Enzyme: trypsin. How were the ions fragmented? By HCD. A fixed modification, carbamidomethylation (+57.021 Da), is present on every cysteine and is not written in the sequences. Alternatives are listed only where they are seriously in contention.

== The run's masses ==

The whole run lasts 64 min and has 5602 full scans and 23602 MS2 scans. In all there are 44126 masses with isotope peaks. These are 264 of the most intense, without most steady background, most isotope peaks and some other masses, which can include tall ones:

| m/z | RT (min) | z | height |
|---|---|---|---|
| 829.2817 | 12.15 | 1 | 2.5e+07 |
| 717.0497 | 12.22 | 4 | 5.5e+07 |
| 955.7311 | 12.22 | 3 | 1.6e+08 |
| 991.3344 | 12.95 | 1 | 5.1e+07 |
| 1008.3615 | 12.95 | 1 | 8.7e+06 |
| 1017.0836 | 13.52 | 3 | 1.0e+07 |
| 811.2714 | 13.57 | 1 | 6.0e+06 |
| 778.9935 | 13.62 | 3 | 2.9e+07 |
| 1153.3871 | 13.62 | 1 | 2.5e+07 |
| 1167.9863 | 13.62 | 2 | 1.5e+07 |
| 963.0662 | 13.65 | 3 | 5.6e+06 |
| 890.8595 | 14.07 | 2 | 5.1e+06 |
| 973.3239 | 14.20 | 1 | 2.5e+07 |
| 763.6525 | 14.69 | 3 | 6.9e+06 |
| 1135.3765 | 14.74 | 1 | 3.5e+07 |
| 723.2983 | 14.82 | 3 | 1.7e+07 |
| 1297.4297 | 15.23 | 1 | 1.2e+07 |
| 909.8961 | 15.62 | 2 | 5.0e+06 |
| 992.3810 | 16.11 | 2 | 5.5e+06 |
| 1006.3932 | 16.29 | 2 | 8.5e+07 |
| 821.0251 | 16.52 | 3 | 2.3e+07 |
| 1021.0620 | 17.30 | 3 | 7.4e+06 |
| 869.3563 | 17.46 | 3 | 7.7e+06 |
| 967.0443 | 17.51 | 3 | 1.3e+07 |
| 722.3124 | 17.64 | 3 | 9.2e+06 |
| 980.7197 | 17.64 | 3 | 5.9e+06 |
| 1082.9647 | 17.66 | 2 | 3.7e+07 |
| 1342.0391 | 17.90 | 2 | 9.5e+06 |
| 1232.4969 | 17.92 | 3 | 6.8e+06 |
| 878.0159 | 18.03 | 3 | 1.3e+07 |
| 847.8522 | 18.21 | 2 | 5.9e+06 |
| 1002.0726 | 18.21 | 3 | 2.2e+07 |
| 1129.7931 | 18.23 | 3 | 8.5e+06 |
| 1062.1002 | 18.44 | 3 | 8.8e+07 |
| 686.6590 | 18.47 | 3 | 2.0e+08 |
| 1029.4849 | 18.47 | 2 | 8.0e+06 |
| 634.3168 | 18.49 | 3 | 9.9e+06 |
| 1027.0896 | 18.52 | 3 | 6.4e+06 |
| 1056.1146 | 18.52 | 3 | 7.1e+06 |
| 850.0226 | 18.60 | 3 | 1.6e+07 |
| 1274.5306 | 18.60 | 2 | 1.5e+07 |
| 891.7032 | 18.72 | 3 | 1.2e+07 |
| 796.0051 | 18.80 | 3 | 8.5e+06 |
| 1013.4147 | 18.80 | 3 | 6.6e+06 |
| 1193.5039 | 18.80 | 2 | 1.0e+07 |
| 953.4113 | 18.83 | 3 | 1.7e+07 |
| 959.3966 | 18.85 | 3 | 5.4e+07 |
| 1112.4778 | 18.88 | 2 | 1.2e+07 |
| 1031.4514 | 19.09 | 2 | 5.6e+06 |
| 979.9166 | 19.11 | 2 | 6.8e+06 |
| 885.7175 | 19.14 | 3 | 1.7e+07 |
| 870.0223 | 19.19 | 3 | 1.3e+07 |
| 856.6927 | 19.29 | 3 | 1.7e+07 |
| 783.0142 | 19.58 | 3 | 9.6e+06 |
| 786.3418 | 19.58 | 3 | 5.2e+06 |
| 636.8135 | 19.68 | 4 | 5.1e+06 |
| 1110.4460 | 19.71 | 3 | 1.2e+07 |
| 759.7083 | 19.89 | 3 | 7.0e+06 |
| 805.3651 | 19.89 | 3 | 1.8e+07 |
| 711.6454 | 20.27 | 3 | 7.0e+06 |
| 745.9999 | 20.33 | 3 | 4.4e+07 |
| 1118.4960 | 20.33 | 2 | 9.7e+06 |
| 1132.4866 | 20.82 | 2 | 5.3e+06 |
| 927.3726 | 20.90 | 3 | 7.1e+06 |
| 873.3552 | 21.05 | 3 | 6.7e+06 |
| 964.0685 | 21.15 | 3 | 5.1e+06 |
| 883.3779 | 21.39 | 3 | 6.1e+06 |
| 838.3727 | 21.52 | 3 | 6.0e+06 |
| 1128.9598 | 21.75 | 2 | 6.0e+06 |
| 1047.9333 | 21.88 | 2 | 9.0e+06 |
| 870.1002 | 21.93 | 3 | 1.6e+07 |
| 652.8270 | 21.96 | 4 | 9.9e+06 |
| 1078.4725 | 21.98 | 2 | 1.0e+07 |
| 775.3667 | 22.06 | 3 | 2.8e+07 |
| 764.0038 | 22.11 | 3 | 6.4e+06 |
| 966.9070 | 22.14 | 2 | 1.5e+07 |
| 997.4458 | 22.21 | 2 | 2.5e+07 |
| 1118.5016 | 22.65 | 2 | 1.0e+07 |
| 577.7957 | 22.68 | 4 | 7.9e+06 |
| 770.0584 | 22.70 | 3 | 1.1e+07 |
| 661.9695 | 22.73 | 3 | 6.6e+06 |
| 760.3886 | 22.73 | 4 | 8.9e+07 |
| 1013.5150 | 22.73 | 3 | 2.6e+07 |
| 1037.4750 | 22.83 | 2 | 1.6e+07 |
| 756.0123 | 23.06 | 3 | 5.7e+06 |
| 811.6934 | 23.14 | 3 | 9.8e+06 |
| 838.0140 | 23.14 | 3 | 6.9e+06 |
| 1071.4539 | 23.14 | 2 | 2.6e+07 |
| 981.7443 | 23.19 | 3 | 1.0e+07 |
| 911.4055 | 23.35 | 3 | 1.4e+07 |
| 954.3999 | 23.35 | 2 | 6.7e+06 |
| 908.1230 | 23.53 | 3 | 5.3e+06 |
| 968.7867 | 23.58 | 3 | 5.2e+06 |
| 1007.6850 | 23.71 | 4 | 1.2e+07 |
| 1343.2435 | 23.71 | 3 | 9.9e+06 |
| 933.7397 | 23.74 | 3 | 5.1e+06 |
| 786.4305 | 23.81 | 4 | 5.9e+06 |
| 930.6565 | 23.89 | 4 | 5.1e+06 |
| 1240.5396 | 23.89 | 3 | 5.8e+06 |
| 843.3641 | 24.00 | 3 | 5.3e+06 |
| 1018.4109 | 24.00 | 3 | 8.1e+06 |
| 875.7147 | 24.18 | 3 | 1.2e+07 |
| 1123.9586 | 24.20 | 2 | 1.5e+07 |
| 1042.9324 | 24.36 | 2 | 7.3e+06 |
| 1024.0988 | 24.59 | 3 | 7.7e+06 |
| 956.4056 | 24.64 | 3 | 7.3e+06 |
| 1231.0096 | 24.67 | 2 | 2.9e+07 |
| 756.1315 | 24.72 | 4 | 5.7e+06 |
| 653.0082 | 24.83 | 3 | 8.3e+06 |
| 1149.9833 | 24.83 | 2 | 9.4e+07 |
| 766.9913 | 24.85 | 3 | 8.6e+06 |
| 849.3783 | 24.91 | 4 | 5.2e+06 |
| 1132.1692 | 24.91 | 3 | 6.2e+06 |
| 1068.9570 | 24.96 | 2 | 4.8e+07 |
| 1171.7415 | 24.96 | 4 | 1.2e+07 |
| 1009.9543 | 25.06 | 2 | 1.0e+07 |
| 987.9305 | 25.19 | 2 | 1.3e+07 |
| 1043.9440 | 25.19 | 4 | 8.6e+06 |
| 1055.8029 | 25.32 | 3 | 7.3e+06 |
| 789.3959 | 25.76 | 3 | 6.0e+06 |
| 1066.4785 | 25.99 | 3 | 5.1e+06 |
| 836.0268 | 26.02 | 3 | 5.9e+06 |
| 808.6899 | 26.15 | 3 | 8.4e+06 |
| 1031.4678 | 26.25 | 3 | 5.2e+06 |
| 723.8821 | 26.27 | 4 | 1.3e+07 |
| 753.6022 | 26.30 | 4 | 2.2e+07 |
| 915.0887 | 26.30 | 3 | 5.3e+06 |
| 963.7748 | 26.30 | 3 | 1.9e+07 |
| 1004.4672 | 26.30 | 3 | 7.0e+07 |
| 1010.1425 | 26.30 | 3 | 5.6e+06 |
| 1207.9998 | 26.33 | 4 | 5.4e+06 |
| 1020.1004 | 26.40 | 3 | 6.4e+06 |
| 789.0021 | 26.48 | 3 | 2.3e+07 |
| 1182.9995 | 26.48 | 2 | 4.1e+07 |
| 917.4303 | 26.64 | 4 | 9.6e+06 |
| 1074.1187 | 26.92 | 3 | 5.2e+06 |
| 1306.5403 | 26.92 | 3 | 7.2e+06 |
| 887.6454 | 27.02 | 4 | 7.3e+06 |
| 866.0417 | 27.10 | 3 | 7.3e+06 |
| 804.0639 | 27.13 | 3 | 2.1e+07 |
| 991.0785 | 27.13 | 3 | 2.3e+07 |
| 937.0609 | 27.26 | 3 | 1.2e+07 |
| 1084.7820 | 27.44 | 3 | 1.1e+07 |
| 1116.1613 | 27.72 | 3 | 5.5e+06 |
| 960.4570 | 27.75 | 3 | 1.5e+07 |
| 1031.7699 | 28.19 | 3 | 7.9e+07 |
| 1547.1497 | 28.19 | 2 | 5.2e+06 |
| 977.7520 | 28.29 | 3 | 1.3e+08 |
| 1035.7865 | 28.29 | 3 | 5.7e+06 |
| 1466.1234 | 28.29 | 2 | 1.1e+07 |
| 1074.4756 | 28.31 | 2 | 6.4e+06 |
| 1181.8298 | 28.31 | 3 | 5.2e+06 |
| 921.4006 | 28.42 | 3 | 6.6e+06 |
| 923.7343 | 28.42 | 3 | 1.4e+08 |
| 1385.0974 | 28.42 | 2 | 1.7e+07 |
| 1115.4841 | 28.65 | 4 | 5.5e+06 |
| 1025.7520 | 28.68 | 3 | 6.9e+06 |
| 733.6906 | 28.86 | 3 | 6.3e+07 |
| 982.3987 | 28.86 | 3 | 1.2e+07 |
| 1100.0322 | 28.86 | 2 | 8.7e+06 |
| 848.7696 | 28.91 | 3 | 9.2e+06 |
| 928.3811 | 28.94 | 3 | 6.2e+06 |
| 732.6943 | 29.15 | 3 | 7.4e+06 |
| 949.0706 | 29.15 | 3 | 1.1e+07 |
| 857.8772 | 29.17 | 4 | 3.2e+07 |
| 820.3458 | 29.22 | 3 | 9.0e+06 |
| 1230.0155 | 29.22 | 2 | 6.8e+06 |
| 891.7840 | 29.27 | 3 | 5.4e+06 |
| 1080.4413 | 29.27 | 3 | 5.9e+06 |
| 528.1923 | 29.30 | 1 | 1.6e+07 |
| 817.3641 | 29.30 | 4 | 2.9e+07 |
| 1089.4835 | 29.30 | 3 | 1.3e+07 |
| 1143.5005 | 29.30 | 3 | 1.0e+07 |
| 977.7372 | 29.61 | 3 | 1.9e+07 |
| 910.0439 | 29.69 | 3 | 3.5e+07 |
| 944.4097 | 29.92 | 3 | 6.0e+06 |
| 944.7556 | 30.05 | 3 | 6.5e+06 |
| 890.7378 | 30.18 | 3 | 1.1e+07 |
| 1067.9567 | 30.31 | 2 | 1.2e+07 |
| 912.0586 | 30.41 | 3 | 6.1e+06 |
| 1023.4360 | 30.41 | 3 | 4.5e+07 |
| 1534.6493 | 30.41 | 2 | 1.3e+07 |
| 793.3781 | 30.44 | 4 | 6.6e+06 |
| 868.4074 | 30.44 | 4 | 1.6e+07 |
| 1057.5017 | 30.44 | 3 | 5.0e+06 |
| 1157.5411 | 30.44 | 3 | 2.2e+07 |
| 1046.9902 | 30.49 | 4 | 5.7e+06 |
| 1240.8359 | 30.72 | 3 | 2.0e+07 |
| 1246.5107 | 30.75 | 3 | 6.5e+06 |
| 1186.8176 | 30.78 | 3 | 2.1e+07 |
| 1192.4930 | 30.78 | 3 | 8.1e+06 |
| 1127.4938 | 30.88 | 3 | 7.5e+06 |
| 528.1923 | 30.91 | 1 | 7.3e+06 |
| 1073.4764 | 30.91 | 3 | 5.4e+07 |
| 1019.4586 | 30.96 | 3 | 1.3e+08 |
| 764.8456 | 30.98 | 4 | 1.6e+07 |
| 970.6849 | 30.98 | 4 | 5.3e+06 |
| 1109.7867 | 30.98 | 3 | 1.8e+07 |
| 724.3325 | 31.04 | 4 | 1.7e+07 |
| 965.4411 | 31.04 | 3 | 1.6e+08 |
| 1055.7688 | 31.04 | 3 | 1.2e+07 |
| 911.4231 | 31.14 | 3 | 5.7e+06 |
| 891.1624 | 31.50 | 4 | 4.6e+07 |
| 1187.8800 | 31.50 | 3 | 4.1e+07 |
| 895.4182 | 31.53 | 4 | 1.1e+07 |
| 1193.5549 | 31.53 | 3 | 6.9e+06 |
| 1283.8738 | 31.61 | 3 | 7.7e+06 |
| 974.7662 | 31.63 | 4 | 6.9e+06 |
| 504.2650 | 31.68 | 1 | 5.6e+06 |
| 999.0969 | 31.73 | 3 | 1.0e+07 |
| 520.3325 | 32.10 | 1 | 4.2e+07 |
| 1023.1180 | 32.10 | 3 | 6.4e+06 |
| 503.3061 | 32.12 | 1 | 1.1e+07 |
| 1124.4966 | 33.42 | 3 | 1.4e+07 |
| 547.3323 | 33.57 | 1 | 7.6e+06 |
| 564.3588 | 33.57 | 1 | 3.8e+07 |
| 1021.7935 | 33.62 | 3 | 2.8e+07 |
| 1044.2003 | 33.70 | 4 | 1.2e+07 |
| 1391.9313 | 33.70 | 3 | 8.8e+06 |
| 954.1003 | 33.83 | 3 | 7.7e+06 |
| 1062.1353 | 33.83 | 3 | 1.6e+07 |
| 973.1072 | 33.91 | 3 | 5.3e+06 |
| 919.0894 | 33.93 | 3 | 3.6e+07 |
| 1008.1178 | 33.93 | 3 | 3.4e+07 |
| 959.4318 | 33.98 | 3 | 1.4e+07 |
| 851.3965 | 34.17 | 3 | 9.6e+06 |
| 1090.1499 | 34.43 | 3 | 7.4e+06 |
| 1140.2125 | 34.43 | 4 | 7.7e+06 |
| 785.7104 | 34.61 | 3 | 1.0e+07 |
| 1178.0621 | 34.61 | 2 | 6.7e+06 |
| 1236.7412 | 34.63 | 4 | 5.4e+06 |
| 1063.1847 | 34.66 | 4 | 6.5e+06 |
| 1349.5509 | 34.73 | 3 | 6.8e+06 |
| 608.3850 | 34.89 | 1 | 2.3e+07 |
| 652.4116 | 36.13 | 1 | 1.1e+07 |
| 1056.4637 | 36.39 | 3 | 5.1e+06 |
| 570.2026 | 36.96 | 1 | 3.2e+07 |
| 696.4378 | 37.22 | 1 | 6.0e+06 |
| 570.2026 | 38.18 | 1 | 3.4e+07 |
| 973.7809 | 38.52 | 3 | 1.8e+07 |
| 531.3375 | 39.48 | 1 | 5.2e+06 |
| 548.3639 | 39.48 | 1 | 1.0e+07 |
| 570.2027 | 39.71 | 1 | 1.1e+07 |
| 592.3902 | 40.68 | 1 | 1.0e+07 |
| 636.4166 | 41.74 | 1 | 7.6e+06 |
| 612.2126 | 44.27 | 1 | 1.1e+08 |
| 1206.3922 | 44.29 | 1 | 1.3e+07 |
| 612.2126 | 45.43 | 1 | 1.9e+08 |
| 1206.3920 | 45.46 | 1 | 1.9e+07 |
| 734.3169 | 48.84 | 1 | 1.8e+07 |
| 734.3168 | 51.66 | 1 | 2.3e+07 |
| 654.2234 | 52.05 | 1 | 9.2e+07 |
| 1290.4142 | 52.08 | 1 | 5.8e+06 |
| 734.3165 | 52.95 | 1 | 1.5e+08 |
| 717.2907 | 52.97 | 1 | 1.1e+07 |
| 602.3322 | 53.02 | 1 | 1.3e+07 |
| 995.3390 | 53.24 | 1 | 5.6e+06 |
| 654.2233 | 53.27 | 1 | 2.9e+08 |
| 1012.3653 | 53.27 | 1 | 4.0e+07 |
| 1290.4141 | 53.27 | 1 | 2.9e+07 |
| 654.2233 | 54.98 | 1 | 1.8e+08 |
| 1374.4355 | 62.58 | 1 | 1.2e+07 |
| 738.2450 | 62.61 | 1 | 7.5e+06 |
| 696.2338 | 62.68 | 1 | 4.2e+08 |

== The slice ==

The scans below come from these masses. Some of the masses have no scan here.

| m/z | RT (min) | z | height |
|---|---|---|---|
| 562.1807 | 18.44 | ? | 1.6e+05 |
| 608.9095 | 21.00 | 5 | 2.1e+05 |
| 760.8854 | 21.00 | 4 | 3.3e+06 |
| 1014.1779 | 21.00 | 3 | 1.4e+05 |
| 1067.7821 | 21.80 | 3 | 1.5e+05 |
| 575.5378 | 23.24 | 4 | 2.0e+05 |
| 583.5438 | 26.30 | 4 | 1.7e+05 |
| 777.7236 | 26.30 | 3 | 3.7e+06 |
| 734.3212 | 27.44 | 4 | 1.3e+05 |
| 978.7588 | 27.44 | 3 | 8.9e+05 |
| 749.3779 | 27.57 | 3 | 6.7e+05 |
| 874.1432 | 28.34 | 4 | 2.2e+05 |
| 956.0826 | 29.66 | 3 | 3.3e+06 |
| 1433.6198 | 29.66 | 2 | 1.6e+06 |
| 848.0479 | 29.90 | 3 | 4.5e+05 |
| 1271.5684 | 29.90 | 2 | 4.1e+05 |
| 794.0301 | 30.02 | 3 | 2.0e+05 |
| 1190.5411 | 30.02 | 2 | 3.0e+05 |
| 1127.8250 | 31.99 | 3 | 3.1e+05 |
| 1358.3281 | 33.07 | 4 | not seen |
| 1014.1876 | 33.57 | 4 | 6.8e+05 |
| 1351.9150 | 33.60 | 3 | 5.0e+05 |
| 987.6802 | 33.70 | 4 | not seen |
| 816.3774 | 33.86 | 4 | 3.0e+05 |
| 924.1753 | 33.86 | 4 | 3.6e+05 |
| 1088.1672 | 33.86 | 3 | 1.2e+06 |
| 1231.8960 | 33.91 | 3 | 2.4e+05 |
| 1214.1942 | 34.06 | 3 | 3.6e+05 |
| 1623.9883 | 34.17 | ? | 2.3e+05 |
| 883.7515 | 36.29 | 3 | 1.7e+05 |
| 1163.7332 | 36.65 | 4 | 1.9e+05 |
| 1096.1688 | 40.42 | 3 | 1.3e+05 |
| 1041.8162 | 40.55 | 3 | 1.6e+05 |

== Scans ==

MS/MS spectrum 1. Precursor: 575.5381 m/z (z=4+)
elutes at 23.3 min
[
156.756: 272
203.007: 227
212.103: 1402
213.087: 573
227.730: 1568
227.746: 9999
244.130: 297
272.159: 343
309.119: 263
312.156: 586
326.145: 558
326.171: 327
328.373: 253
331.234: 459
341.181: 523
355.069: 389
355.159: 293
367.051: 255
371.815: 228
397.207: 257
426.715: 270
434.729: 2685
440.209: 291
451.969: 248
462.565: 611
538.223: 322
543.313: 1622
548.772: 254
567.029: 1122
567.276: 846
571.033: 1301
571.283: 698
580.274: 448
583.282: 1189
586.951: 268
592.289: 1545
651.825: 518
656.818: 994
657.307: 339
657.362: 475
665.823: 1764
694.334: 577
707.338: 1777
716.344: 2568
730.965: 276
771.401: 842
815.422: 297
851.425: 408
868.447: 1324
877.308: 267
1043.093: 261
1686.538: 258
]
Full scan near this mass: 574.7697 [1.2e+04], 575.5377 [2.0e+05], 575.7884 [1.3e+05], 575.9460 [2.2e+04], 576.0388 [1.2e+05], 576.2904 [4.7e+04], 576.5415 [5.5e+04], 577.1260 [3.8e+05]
Best hit: KPNTVSTSHSGSFTPNNPDLAK (prob. 90%)
Marked peaks:
mz,ion
212.103,PN internal
213.087,PD internal
272.159,y5++
326.145,TSH internal
326.171,PDL internal
331.234,y3
397.207,PDLA internal
434.729,y8++
538.223,PNNPD internal
543.313,y5
548.772,b11++
571.033,parent-H2O++++
571.283,parent-NH3++++
583.282,b12-H2O++
592.289,b12++
656.818,b13-H2O++
657.307,b13-NH3++
657.362,y6
665.823,b13++
707.338,b14-H2O++
716.344,b14++
771.401,y7
815.422,b8
851.425,y8-NH3
868.447,y8

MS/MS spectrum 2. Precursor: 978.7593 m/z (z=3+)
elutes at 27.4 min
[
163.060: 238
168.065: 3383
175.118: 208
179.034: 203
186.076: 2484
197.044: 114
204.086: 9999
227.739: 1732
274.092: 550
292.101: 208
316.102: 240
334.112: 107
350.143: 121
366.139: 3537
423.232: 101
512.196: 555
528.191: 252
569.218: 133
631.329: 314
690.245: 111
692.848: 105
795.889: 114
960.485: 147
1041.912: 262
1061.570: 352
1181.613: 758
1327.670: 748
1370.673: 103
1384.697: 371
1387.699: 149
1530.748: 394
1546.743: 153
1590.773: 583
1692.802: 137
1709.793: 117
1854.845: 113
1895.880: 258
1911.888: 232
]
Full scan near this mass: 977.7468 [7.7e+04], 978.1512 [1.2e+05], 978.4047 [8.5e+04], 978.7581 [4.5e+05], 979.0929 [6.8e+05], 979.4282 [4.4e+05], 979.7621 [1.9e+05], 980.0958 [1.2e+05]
Best hit: NNITIFTR plus an N-glycan near 1956 Da; its composition is open (prob. 90%)
Marked peaks:
mz,ion
168.065,HexNAc-2H2O
175.118,y1
186.076,HexNAc-H2O
204.086,HexNAc
366.139,HexHexNAc
423.232,y3
512.196,HexHexNAcFuc
528.191,Hex2HexNAc
692.848,Y2++
1181.613,Y1
1327.670,Y1+Fuc
1384.697,Y2
1530.748,Y2+Fuc
1546.743,Y3

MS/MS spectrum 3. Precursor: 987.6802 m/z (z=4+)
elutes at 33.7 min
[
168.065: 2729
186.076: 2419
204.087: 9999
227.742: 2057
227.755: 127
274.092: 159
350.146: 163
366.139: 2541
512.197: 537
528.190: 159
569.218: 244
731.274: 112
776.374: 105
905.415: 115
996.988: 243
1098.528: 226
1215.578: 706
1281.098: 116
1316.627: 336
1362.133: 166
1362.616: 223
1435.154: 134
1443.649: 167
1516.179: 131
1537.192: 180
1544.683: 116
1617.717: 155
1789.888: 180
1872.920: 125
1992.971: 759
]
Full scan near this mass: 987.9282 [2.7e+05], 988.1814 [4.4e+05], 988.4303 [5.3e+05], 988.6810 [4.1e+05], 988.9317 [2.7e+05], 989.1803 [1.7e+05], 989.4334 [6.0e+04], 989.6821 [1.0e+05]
Best hit: FLNVTPNVEVNVECR carrying about 2158 Da of N-glycan of unsettled composition (prob. 90%)
Marked peaks:
mz,ion
168.065,HexNAc-2H2O
186.076,HexNAc-H2O
204.087,HexNAc
274.092,NeuAc-H2O
366.139,HexHexNAc
528.190,Hex2HexNAc
776.374,y6
905.415,y7
996.988,Y1++
1098.528,Y2++
1215.578,y10
1316.627,y11
1789.888,Y0
1992.971,Y1

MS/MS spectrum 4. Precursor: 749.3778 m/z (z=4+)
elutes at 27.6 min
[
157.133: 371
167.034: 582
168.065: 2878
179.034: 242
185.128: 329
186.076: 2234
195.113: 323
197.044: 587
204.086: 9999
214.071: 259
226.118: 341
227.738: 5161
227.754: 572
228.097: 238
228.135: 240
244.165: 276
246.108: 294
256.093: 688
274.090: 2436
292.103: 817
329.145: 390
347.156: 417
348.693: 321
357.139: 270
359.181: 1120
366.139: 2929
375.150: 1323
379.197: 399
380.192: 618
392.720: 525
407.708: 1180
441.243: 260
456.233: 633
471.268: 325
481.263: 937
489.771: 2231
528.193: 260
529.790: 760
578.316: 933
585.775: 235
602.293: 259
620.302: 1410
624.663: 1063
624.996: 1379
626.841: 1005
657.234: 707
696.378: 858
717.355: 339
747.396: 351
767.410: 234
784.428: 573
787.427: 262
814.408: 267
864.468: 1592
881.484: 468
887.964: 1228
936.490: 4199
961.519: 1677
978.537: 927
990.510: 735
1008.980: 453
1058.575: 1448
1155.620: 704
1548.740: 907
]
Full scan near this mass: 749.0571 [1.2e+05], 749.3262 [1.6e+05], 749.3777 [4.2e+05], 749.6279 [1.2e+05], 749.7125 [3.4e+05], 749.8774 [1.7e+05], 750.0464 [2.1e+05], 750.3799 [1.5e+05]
Best hit: AIASASASASGPCIHQQPPGQPPPPQLSSR (prob. 60%); alternatively other (prob. 40%)
Marked peaks:
mz,ion
157.133,a2
185.128,b2
392.720,y7++
441.243,y8++
481.263,y9-NH3++
489.771,y9++
767.410,y7-NH3
784.428,y7
881.484,y8
978.537,y9
1008.980,b21++

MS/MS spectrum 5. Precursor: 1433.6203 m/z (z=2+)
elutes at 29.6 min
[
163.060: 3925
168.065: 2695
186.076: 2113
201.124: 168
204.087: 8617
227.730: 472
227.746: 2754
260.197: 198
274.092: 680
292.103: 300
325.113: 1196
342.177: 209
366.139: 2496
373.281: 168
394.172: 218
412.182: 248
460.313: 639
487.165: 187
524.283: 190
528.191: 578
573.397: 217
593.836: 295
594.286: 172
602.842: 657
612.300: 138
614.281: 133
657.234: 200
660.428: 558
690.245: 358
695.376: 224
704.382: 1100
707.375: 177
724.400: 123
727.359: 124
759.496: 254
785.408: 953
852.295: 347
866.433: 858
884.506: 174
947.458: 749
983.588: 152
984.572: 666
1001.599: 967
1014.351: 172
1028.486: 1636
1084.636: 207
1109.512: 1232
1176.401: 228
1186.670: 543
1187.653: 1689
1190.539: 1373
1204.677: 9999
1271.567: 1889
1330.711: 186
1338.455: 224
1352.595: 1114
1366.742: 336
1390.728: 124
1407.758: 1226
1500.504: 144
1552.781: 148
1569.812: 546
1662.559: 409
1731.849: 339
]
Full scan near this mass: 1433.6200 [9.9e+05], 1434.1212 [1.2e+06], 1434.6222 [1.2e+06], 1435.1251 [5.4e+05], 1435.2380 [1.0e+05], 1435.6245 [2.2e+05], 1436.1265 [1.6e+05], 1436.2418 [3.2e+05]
Best hit: QNVSLSILK, glycosylated (about 1865 Da of glycan, composition uncertain) (prob. 90%)
Marked peaks:
mz,ion
168.065,HexNAc-2H2O
186.076,HexNAc-H2O
201.124,SL internal
204.087,HexNAc
260.197,y2
342.177,b3
366.139,HexHexNAc
373.281,y3
412.182,b4-NH3
460.313,y4
524.283,b5-H2O
528.191,Hex2HexNAc
573.397,y5
602.842,Y1++
612.300,b6-NH3
660.428,y6
704.382,Y2++
724.400,b7-H2O
759.496,y7
785.408,Y3++
866.433,Y4++
947.458,Y5++
1001.599,Y0
1204.677,Y1
1407.758,Y2
1569.812,Y3
1731.849,Y4

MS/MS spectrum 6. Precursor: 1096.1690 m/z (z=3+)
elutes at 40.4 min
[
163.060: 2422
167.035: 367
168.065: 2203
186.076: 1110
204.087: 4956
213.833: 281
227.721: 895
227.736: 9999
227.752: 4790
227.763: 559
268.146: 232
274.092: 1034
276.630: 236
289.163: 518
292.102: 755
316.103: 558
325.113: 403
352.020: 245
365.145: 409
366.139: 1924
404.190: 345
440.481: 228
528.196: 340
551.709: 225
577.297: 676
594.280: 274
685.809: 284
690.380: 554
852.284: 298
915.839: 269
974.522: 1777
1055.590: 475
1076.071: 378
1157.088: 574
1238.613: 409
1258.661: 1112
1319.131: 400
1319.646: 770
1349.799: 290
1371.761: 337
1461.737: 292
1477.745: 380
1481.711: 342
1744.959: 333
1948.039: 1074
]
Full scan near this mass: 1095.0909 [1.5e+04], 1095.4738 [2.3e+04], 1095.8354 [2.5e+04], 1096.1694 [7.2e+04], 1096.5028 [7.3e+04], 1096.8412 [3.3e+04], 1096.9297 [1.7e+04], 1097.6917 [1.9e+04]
Best hit: LSYNVIPLNLTLDNR, glycosylated (about 1541 Da of glycan, composition uncertain), taking the precursor as the M+1 isotope peak (prob. 90%)
Marked peaks:
mz,ion
168.065,HexNAc-2H2O
186.076,HexNAc-H2O
204.087,HexNAc
289.163,y2
365.145,SYN internal
366.139,HexHexNAc
404.190,y3
528.196,Hex2HexNAc
577.297,b5
690.380,b6
974.522,Y1++
1055.590,y9
1076.071,Y2++
1157.088,Y3++
1319.131,Y5++
1744.959,Y0
1948.039,Y1

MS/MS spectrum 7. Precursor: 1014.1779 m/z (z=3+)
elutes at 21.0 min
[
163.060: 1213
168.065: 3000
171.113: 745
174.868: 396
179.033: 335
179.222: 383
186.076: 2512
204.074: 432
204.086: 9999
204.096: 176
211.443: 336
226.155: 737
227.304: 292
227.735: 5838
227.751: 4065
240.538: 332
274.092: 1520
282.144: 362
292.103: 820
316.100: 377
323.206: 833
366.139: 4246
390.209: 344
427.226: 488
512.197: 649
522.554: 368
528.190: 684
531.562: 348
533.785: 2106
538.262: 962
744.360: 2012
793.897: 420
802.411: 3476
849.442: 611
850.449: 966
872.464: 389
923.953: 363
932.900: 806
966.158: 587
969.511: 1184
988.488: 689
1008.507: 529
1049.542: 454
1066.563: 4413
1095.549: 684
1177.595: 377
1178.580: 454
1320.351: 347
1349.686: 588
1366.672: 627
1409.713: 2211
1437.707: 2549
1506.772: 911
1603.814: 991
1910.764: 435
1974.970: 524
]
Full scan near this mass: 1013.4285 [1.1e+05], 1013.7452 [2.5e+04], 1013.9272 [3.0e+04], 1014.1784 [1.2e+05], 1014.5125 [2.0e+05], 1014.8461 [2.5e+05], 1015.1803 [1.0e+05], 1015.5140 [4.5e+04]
Best hit: GSPTPSGTRPTAGQAAPPSQQPPKPQEQSR (prob. 90%)
Marked peaks:
mz,ion
282.144,PPS internal
323.206,PPK internal
390.209,y3
533.785,y9++
538.262,PPSQQ internal
744.360,y6
793.897,y14-NH3++
802.411,y14++
872.464,y7
923.953,b20++
966.158,y28+++
969.511,y8
1008.507,parent-NH3+++
1049.542,y9-NH3
1066.563,y9
1177.595,y10-NH3
1349.686,y26++
1366.672,b15
1409.713,y12
1437.707,b16
1506.772,y13
1603.814,y14
1974.970,b21

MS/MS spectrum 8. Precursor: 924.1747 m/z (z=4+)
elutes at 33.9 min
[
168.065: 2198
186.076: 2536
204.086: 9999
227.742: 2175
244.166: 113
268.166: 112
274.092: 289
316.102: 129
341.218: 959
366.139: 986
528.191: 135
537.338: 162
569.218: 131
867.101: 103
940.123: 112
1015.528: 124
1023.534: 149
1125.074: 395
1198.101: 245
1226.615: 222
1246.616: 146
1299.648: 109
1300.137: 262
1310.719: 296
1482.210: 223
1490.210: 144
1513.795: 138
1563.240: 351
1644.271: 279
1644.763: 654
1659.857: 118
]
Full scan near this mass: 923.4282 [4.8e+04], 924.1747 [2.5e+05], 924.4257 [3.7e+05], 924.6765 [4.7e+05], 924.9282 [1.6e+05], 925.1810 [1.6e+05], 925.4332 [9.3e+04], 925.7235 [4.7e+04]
Best hit: VSVVN[+1647.6132]STLAEAHWDPVPPK (prob. 90%)
Marked peaks:
mz,ion
168.065,HexNAc-2H2O
186.076,HexNAc-H2O
204.086,HexNAc
244.166,y2
268.166,b3-H2O
341.218,y3
366.139,HexHexNAc
528.191,Hex2HexNAc
537.338,y5
1023.534,Y0++
1125.074,Y1++
1198.101,Y1+Fuc++
1226.615,Y2++
1246.616,y11
1299.648,Y2+Fuc++

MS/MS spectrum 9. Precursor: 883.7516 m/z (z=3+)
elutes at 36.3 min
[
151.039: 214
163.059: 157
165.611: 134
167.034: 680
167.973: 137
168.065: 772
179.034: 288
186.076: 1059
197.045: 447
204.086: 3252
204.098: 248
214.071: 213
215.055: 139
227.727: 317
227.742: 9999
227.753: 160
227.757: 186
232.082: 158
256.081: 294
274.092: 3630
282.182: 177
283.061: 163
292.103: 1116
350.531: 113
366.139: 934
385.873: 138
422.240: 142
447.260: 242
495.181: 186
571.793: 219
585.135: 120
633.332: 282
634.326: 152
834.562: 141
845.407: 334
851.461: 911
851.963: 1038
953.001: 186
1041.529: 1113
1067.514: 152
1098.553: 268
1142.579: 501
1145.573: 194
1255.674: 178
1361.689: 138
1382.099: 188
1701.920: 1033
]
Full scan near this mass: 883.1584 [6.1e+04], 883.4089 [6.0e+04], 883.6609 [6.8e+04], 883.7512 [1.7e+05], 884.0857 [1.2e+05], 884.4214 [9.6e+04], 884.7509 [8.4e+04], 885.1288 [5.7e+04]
Best hit: unassigned

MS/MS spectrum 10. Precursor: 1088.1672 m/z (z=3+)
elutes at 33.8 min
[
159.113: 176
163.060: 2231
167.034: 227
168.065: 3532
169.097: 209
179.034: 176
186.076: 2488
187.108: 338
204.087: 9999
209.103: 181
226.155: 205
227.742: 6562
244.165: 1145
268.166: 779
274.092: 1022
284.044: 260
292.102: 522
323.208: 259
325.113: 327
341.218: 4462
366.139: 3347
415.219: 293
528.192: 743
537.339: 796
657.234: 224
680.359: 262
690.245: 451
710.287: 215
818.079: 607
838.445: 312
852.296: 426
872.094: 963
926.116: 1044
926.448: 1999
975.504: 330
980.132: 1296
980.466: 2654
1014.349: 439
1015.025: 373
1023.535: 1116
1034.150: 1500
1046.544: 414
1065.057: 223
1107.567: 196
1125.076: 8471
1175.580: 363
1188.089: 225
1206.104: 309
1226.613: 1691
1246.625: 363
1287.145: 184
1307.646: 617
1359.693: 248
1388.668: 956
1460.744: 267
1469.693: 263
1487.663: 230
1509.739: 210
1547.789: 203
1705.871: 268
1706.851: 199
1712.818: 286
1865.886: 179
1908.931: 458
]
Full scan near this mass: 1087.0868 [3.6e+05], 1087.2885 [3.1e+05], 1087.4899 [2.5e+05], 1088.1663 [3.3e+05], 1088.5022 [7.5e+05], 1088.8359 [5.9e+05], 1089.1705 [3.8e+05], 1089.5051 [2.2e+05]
Best hit: VSVVNSTLAEAHWDPVPPK with an N-glycan of about 1216 Da, composition not settled (prob. 90%)
Marked peaks:
mz,ion
159.113,a2
168.065,HexNAc-2H2O
169.097,b2-H2O
186.076,HexNAc-H2O
187.108,b2
204.087,HexNAc
209.103,AH internal
226.155,y2-H2O
244.165,y2
268.166,b3-H2O
323.208,y3-H2O
341.218,y3
366.139,HexHexNAc
415.219,TLAE internal
528.192,Hex2HexNAc
537.339,y5
680.359,y12++
818.079,Y2+++
838.445,y7
872.094,Y3+++
926.116,Y4+++
926.448,Y4+++ M+1
975.504,y8
980.132,Y5+++
980.466,Y5+++ M+1
1023.535,Y0++
1046.544,y9
1125.076,Y1++
1175.580,y10
1226.613,Y2++
1246.625,y11
1307.646,Y3++
1359.693,y12
1388.668,Y4++
1460.744,y13
1469.693,Y5++
1509.739,b14
1547.789,y14
1705.871,b16

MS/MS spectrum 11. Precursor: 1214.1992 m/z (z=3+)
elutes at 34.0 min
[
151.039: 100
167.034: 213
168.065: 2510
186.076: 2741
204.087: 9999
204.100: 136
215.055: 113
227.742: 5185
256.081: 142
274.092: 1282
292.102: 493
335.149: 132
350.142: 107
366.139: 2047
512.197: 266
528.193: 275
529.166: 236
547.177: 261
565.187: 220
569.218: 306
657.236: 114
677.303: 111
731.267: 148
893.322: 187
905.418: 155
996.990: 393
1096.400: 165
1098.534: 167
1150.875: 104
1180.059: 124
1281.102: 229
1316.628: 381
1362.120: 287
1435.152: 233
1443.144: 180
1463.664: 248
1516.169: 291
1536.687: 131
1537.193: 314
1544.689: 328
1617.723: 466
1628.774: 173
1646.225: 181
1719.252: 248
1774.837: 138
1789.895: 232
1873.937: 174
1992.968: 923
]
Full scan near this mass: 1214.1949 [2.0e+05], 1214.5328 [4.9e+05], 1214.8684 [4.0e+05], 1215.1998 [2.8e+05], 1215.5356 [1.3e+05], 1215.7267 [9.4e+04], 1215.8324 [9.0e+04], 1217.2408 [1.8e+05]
Best hit: FLNVTPNVEVNVECR with an N-glycan of about 1851 Da, composition not settled (prob. 90%)
Marked peaks:
mz,ion
168.065,HexNAc-2H2O
186.076,HexNAc-H2O
204.087,HexNAc
335.149,y2
366.139,HexHexNAc
512.197,HexHexNAcFuc
528.193,Hex2HexNAc
677.303,y5
905.418,y7
996.990,Y1++
1098.534,Y2++
1316.628,y11
1789.895,Y0
1992.968,Y1

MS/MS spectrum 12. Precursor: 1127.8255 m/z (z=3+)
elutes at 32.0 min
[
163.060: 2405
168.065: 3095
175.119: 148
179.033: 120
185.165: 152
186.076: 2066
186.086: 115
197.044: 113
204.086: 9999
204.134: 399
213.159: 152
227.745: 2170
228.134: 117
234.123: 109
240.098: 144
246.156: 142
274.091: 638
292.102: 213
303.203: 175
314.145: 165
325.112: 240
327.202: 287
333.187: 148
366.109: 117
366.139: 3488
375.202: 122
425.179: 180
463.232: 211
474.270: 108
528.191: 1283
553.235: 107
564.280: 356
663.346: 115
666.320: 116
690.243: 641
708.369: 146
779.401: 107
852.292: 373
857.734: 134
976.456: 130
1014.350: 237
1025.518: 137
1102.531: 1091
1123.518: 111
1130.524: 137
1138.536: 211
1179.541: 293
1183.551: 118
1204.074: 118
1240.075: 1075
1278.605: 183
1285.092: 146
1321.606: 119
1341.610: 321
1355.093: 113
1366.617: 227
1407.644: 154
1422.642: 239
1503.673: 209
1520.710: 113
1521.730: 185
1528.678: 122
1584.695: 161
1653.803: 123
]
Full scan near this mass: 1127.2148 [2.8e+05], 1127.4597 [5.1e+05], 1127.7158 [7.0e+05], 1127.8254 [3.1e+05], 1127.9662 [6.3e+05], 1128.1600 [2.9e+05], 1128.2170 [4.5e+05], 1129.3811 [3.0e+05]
Best hit: EQQGQLLEVGWNNTASAR with an N-glycan of about 1378 Da, composition not settled, taking the precursor as the M+2 isotope peak (prob. 90%)
Marked peaks:
mz,ion
168.065,HexNAc-2H2O
175.119,y1
186.076,HexNAc-H2O
186.086,QG internal
204.086,HexNAc
240.098,b2-H2O
246.156,y2
314.145,QQG internal
333.187,y3
366.139,HexHexNAc
425.179,b4-H2O
528.191,Hex2HexNAc
553.235,b5-H2O
666.320,b6-H2O
779.401,b7-H2O
976.456,y9
1025.518,b9
1102.531,Y1++
1204.074,Y2++
1285.092,Y3++

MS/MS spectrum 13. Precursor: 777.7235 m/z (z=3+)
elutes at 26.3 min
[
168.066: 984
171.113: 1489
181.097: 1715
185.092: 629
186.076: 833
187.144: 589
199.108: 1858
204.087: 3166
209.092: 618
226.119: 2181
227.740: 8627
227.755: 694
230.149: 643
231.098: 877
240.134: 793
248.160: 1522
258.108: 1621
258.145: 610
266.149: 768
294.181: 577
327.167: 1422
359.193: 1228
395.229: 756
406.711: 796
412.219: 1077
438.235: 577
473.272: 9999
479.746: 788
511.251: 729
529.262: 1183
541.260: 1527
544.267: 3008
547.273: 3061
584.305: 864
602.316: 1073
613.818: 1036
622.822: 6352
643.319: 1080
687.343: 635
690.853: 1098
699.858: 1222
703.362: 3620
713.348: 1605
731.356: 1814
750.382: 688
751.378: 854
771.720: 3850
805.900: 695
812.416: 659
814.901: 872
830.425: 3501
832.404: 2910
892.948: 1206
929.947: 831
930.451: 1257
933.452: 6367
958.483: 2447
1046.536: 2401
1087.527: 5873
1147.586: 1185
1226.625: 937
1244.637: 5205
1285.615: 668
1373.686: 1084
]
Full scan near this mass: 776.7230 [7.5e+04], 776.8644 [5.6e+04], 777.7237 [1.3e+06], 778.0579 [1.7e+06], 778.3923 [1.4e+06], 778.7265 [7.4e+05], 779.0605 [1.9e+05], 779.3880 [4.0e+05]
Best hit: KETSTPSVQEPTLTETEPQTK (prob. 99%)
Marked peaks:
mz,ion
171.113,TP-CO internal
181.097,TP-H2O internal
185.092,PS internal
199.108,TP internal
226.119,PQ internal
230.149,a2
231.098,ET internal
240.134,b2-H2O
248.160,y2
258.108,QE internal
258.145,b2
327.167,PQT internal
359.193,b3
406.711,b8-H2O++
412.219,PSVQ internal
473.272,y4
479.746,b9++
529.262,b5-H2O
541.260,PSVQE internal
544.267,b10++
547.273,b5
584.305,y5-H2O
602.316,y5
613.818,y11-H2O++
622.822,y11++
643.319,b12++
687.343,y12++
690.853,b13-H2O++
699.858,b13++
703.362,y6
713.348,b7-H2O
731.356,b7
750.382,b14++
751.378,y13++
771.720,parent-H2O+++
805.900,b15-H2O++
812.416,b8-H2O
814.901,b15++
830.425,b8
832.404,y7
892.948,y16++
929.947,b17++
930.451,b17++ M+1
933.452,y8
958.483,b9
1046.536,y9
1087.527,b10
1147.586,y10
1226.625,y11-H2O
1244.637,y11
1285.615,b12
1373.686,y12

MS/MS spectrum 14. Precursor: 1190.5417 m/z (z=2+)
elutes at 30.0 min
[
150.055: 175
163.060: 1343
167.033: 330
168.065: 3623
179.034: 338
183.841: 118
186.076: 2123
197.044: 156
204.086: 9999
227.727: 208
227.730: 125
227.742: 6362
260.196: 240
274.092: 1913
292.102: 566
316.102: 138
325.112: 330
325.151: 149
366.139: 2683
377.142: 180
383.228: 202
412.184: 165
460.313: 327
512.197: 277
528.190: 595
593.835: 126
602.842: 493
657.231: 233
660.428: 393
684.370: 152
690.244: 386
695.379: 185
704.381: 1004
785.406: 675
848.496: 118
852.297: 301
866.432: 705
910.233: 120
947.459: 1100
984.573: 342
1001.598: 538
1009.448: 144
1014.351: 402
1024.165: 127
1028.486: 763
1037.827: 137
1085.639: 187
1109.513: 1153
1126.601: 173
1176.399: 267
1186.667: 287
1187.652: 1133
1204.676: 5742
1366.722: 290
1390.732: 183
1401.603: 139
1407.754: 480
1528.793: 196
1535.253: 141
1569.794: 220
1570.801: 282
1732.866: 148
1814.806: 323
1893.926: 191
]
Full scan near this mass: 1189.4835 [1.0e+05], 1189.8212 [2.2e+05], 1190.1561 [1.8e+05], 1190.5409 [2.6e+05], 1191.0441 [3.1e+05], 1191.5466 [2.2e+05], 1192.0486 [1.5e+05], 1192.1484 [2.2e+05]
Best hit: QNVSLSILK carrying about 1378 Da of N-glycan of unsettled composition (prob. 90%)
Marked peaks:
mz,ion
168.065,HexNAc-2H2O
186.076,HexNAc-H2O
204.086,HexNAc
260.196,y2
325.151,b3-NH3
366.139,HexHexNAc
412.184,b4-NH3
460.313,y4
528.190,Hex2HexNAc
602.842,Y1++
660.428,y6
704.381,Y2++
785.406,Y3++
866.432,Y4++
947.459,Y5++
1001.598,Y0
1204.676,Y1
1407.754,Y2
1569.794,Y3
1570.801,Y3 M+1
1893.926,Y5

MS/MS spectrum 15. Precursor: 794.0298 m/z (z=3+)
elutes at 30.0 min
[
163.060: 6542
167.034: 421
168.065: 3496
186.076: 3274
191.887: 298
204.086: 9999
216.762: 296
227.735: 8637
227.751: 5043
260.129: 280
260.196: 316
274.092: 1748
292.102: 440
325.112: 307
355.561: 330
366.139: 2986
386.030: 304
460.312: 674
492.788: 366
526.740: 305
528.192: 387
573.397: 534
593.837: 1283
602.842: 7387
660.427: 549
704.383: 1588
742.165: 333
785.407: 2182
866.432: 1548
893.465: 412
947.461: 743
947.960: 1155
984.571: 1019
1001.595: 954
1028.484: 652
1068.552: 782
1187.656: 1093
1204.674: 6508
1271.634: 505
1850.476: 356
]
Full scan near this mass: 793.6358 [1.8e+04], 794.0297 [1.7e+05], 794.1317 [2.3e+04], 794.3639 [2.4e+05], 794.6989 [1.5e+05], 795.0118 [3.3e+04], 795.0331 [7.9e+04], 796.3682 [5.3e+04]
Best hit: QNVSLSILK with an N-glycan of about 1378 Da, composition not settled (prob. 90%)
Marked peaks:
mz,ion
168.065,HexNAc-2H2O
186.076,HexNAc-H2O
204.086,HexNAc
260.196,y2
366.139,HexHexNAc
460.312,y4
528.192,Hex2HexNAc
573.397,y5
602.842,Y1++
660.427,y6
704.383,Y2++
785.407,Y3++
866.432,Y4++
947.461,Y5++
947.960,Y5++ M+1
1001.595,Y0
1204.674,Y1

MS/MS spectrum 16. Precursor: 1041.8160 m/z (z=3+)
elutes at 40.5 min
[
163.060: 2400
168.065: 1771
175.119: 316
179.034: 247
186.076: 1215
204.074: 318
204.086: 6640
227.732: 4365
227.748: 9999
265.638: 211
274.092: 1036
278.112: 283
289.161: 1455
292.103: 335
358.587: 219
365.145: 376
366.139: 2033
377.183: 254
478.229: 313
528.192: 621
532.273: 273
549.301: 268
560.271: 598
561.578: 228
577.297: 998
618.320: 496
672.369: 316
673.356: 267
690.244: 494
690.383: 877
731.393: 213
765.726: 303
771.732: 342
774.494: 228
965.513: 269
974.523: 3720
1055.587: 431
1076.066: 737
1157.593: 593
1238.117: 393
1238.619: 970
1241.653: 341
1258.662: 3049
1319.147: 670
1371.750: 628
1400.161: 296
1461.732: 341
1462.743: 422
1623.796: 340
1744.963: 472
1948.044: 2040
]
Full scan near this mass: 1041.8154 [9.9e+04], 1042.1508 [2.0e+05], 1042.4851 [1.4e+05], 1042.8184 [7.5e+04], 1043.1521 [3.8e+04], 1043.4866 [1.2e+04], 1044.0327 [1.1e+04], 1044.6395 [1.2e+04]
Best hit: LSYNVIPLNLTLDNR carrying about 1378 Da of N-glycan of unsettled composition (prob. 90%)
Marked peaks:
mz,ion
168.065,HexNAc-2H2O
175.119,y1
186.076,HexNAc-H2O
204.086,HexNAc
278.112,YN internal
289.161,y2
365.145,SYN internal
366.139,HexHexNAc
377.183,YNV internal
478.229,b4
528.192,Hex2HexNAc
549.301,a5
560.271,b5-NH3
577.297,b5
618.320,y5
672.369,b6-H2O
673.356,b6-NH3
690.383,b6
771.732,Y3+++
974.523,Y1++
1055.587,y9
1076.066,Y2++
1238.117,Y4++
1238.619,Y4++ M+1
1319.147,Y5++
1744.963,Y0
1948.044,Y1

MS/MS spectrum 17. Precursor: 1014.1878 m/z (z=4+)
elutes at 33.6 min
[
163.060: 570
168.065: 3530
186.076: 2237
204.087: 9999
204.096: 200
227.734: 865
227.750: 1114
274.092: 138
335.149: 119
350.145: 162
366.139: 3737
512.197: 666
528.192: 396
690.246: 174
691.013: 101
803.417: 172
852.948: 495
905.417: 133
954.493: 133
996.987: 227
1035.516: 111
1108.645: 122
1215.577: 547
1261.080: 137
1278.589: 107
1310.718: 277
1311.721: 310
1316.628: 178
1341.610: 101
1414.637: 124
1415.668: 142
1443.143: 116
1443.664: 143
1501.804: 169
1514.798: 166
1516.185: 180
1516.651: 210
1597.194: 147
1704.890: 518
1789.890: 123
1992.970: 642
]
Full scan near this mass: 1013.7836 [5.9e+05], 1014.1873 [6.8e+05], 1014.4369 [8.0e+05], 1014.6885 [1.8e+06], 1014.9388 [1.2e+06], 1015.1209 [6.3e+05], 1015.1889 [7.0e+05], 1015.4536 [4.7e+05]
Best hit: FLNVTPNVEVNVECR, glycosylated (about 2264 Da of glycan, composition uncertain) (prob. 90%)
Marked peaks:
mz,ion
168.065,HexNAc-2H2O
186.076,HexNAc-H2O
204.087,HexNAc
335.149,y2
366.139,HexHexNAc
512.197,HexHexNAcFuc
528.192,Hex2HexNAc
905.417,y7
996.987,Y1++
1215.577,y10
1316.628,y11
1341.610,Y5++
1415.668,y12
1789.890,Y0
1992.970,Y1

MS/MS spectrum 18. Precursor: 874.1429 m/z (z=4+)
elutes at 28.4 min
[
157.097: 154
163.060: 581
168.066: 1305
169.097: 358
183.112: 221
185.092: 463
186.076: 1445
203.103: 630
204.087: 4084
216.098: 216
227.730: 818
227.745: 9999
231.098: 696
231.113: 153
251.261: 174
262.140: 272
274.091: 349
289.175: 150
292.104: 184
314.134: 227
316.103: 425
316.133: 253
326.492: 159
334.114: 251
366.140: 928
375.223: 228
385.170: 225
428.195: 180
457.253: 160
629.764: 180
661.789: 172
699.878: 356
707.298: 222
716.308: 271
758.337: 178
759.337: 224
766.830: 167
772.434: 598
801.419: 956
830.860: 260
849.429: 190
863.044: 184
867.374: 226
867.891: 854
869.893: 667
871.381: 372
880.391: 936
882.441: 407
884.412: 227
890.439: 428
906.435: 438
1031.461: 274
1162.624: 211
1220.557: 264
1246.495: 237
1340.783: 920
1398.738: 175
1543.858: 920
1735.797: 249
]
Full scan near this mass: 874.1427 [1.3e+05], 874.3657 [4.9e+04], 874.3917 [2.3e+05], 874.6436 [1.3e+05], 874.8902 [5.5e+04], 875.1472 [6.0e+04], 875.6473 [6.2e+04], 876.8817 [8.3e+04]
Best hit: TETAPETHAYDSQTQVPAM[+15.9949]QADSQGAQQMLDK (prob. 85%); alternatively TETAPETHAYDSQTQVPAMQADSQGAQQM[+15.9949]LDK (prob. 5%)
The doubt is over which residue is modified.
Marked peaks, taking the likeliest candidate:
mz,ion
203.103,a2
231.098,b2
262.140,y2
314.134,b3-H2O
375.223,y3
385.170,b4-H2O
707.298,b13-H2O++
716.308,b13++
766.830,b14++
830.860,b15++
867.891,y16++
869.893,parent-NH3++++
871.381,b16-H2O++
880.391,b16++
890.439,y8
1220.557,y11

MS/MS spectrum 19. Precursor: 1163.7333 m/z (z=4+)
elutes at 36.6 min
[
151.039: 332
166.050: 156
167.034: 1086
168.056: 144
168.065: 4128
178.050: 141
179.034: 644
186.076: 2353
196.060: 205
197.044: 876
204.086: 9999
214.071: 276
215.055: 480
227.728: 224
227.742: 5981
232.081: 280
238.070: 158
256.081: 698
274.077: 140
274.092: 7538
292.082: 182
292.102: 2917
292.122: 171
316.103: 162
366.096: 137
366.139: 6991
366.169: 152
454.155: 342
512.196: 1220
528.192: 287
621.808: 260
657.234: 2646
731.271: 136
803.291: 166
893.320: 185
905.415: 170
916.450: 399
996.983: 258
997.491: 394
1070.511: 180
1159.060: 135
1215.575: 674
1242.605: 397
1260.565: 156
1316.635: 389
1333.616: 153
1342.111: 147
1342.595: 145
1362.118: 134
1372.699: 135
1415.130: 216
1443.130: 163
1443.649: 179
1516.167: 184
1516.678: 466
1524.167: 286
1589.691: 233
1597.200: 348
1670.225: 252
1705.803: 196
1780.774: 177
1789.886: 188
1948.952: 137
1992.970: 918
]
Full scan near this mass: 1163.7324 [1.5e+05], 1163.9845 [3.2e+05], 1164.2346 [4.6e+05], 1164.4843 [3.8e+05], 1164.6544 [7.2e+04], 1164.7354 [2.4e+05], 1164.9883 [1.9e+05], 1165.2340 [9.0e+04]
Best hit: FLNVTPNVEVNVECR carrying about 2862 Da of N-glycan of unsettled composition (prob. 90%)
Marked peaks:
mz,ion
168.065,HexNAc-2H2O
186.076,HexNAc-H2O
204.086,HexNAc
274.092,NeuAc-H2O
292.102,NeuAc
366.139,HexHexNAc
512.196,HexHexNAcFuc
528.192,Hex2HexNAc
657.234,HexHexNAcNeuAc
905.415,y7
996.983,Y1++
997.491,b9-NH3
1215.575,y10
1260.565,Y4++
1316.635,y11
1789.886,Y0
1992.970,Y1

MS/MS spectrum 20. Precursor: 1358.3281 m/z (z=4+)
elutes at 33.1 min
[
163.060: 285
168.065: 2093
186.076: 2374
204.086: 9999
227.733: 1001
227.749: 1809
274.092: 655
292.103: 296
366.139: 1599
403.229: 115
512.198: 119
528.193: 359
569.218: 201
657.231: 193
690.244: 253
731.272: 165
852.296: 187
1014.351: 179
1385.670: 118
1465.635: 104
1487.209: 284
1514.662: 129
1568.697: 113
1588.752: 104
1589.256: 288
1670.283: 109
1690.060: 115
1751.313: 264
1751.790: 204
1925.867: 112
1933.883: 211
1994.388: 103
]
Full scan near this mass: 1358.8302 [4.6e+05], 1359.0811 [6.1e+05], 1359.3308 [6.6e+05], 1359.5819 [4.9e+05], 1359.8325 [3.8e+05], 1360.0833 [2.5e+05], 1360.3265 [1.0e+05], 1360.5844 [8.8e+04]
Best hit: no confident match

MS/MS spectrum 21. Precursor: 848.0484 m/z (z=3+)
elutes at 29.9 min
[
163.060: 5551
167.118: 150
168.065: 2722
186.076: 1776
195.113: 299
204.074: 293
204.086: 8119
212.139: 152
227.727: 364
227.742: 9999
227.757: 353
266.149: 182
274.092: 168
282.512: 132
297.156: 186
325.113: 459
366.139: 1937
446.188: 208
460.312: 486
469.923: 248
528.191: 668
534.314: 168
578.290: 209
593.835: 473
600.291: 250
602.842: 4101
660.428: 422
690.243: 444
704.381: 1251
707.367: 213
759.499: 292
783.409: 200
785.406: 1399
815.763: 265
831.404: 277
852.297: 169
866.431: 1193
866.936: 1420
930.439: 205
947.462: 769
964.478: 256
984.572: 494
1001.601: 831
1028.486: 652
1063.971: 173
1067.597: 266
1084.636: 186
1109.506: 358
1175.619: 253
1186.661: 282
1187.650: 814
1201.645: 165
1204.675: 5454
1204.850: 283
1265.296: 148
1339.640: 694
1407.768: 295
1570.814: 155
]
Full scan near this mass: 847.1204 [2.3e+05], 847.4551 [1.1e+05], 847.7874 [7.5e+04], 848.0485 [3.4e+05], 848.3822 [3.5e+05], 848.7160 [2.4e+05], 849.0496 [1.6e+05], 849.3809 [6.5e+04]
Best hit: QN[+1540.5285]VSLSILK (prob. 90%)
Marked peaks:
mz,ion
168.065,HexNAc-2H2O
186.076,HexNAc-H2O
204.086,HexNAc
366.139,HexHexNAc
460.312,y4
469.923,Y2+++
528.191,Hex2HexNAc
602.842,Y1++
660.428,y6
704.381,Y2++
759.499,y7
785.406,Y3++
866.431,Y4++
866.936,Y4++ M+1
947.462,Y5++
1001.601,Y0
1204.675,Y1
1407.768,Y2

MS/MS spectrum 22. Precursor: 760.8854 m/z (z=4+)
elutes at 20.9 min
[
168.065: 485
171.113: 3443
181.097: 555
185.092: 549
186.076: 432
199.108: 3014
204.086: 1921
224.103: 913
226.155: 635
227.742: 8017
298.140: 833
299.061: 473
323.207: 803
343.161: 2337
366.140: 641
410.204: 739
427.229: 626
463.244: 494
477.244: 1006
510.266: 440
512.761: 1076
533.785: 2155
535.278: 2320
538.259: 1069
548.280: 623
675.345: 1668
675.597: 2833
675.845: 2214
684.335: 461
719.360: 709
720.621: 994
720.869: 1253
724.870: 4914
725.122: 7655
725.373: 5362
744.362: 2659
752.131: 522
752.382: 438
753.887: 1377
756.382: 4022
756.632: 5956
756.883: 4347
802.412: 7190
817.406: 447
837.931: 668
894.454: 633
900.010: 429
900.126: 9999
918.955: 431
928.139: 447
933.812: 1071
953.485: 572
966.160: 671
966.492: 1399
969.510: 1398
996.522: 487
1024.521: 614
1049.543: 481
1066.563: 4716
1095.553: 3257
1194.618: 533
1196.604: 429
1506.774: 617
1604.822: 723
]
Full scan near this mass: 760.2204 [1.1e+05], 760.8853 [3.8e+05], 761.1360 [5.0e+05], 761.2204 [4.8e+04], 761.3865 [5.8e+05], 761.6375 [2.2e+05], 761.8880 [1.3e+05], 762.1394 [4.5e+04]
The same neutral mass as scan 7, at another charge and at about the same time. Recurring here: that scan's y6, y8, y9, y9++, y13, y14++ and y28+++.
Best hit: GSPTPSGTRPTAGQAAPPSQQPPKPQEQSR (prob. 90%)
Marked peaks:
mz,ion
171.113,PT-CO internal
181.097,PT-H2O internal
185.092,SP internal
199.108,PT internal
224.103,b3-H2O
226.155,PK internal
323.207,PPK internal
343.161,b4
410.204,PPSQ internal
533.785,y9++
535.278,y14+++
538.259,PPSQQ internal
719.360,b16++
724.870,y28++++
725.122,y28++++ M+1
725.373,y28++++ M+2
744.362,y6
753.887,y13++
756.382,parent-H2O++++
756.632,parent-NH3++++
756.883,parent-NH3++++ M+1
802.412,y14++
837.931,y15++
900.126,y26+++
933.812,y27+++
966.160,y28+++
966.492,y28+++ M+1
969.510,y8
1049.543,y9-NH3
1066.563,y9
1194.618,y10
1506.774,y13

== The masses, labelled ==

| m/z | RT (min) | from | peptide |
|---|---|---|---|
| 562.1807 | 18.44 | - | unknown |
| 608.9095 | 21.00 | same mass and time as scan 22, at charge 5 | GSPTPSGTRPTAGQAAPPSQQPPKPQEQSR |
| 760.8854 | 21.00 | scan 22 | GSPTPSGTRPTAGQAAPPSQQPPKPQEQSR |
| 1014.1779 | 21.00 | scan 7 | GSPTPSGTRPTAGQAAPPSQQPPKPQEQSR |
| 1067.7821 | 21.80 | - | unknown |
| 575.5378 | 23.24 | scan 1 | KPNTVSTSHSGSFTPNNPDLAK |
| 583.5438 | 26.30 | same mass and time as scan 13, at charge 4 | KETSTPSVQEPTLTETEPQTK |
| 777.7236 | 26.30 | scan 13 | KETSTPSVQEPTLTETEPQTK |
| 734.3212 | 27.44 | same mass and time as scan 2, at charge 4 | NNITIFTR, glycosylated (about 1956 Da of glycan, composition uncertain) |
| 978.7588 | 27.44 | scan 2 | NNITIFTR, glycosylated (about 1956 Da of glycan, composition uncertain) |
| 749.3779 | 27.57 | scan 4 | AIASASASASGPCIHQQPPGQPPPPQLSSR (uncertain) |
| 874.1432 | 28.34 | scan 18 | TETAPETHAYDSQTQVPAM[+15.9949]QADSQGAQQMLDK (site uncertain) |
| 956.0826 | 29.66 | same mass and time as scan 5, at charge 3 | QNVSLSILK plus an N-glycan near 1865 Da; its composition is open |
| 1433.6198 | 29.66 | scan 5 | QNVSLSILK, glycosylated (about 1865 Da of glycan, composition uncertain) |
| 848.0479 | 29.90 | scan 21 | QN[+1540.5285]VSLSILK |
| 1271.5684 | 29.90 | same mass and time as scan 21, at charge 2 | QN[+1540.5285]VSLSILK |
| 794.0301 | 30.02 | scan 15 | QNVSLSILK carrying about 1378 Da of N-glycan of unsettled composition |
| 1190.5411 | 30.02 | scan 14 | QNVSLSILK, glycosylated (about 1378 Da of glycan, composition uncertain) |
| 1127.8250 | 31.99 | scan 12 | EQQGQLLEVGWNNTASAR plus an N-glycan near 1378 Da; its composition is open, taking the precursor as the M+2 isotope peak |
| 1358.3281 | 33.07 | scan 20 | unknown |
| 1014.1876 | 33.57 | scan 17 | FLNVTPNVEVNVECR with an N-glycan of about 2264 Da, composition not settled |
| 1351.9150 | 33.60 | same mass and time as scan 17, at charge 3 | FLNVTPNVEVNVECR carrying about 2264 Da of N-glycan of unsettled composition |
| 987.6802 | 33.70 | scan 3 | FLNVTPNVEVNVECR with an N-glycan of about 2158 Da, composition not settled |
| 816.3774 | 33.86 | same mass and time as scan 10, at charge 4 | VSVVNSTLAEAHWDPVPPK with an N-glycan of about 1216 Da, composition not settled |
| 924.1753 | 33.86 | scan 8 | VSVVN[+1647.6132]STLAEAHWDPVPPK |
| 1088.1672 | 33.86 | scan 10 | VSVVNSTLAEAHWDPVPPK, glycosylated (about 1216 Da of glycan, composition uncertain) |
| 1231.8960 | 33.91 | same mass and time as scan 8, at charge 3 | VSVVN[+1647.6132]STLAEAHWDPVPPK |
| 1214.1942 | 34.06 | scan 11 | FLNVTPNVEVNVECR, glycosylated (about 1851 Da of glycan, composition uncertain) |
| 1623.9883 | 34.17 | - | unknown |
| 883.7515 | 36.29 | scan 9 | unknown |
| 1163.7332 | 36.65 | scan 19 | FLNVTPNVEVNVECR carrying about 2862 Da of N-glycan of unsettled composition |
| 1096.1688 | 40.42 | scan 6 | LSYNVIPLNLTLDNR with an N-glycan of about 1541 Da, composition not settled, taking the precursor as the M+1 isotope peak |
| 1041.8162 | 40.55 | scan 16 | LSYNVIPLNLTLDNR, glycosylated (about 1378 Da of glycan, composition uncertain) |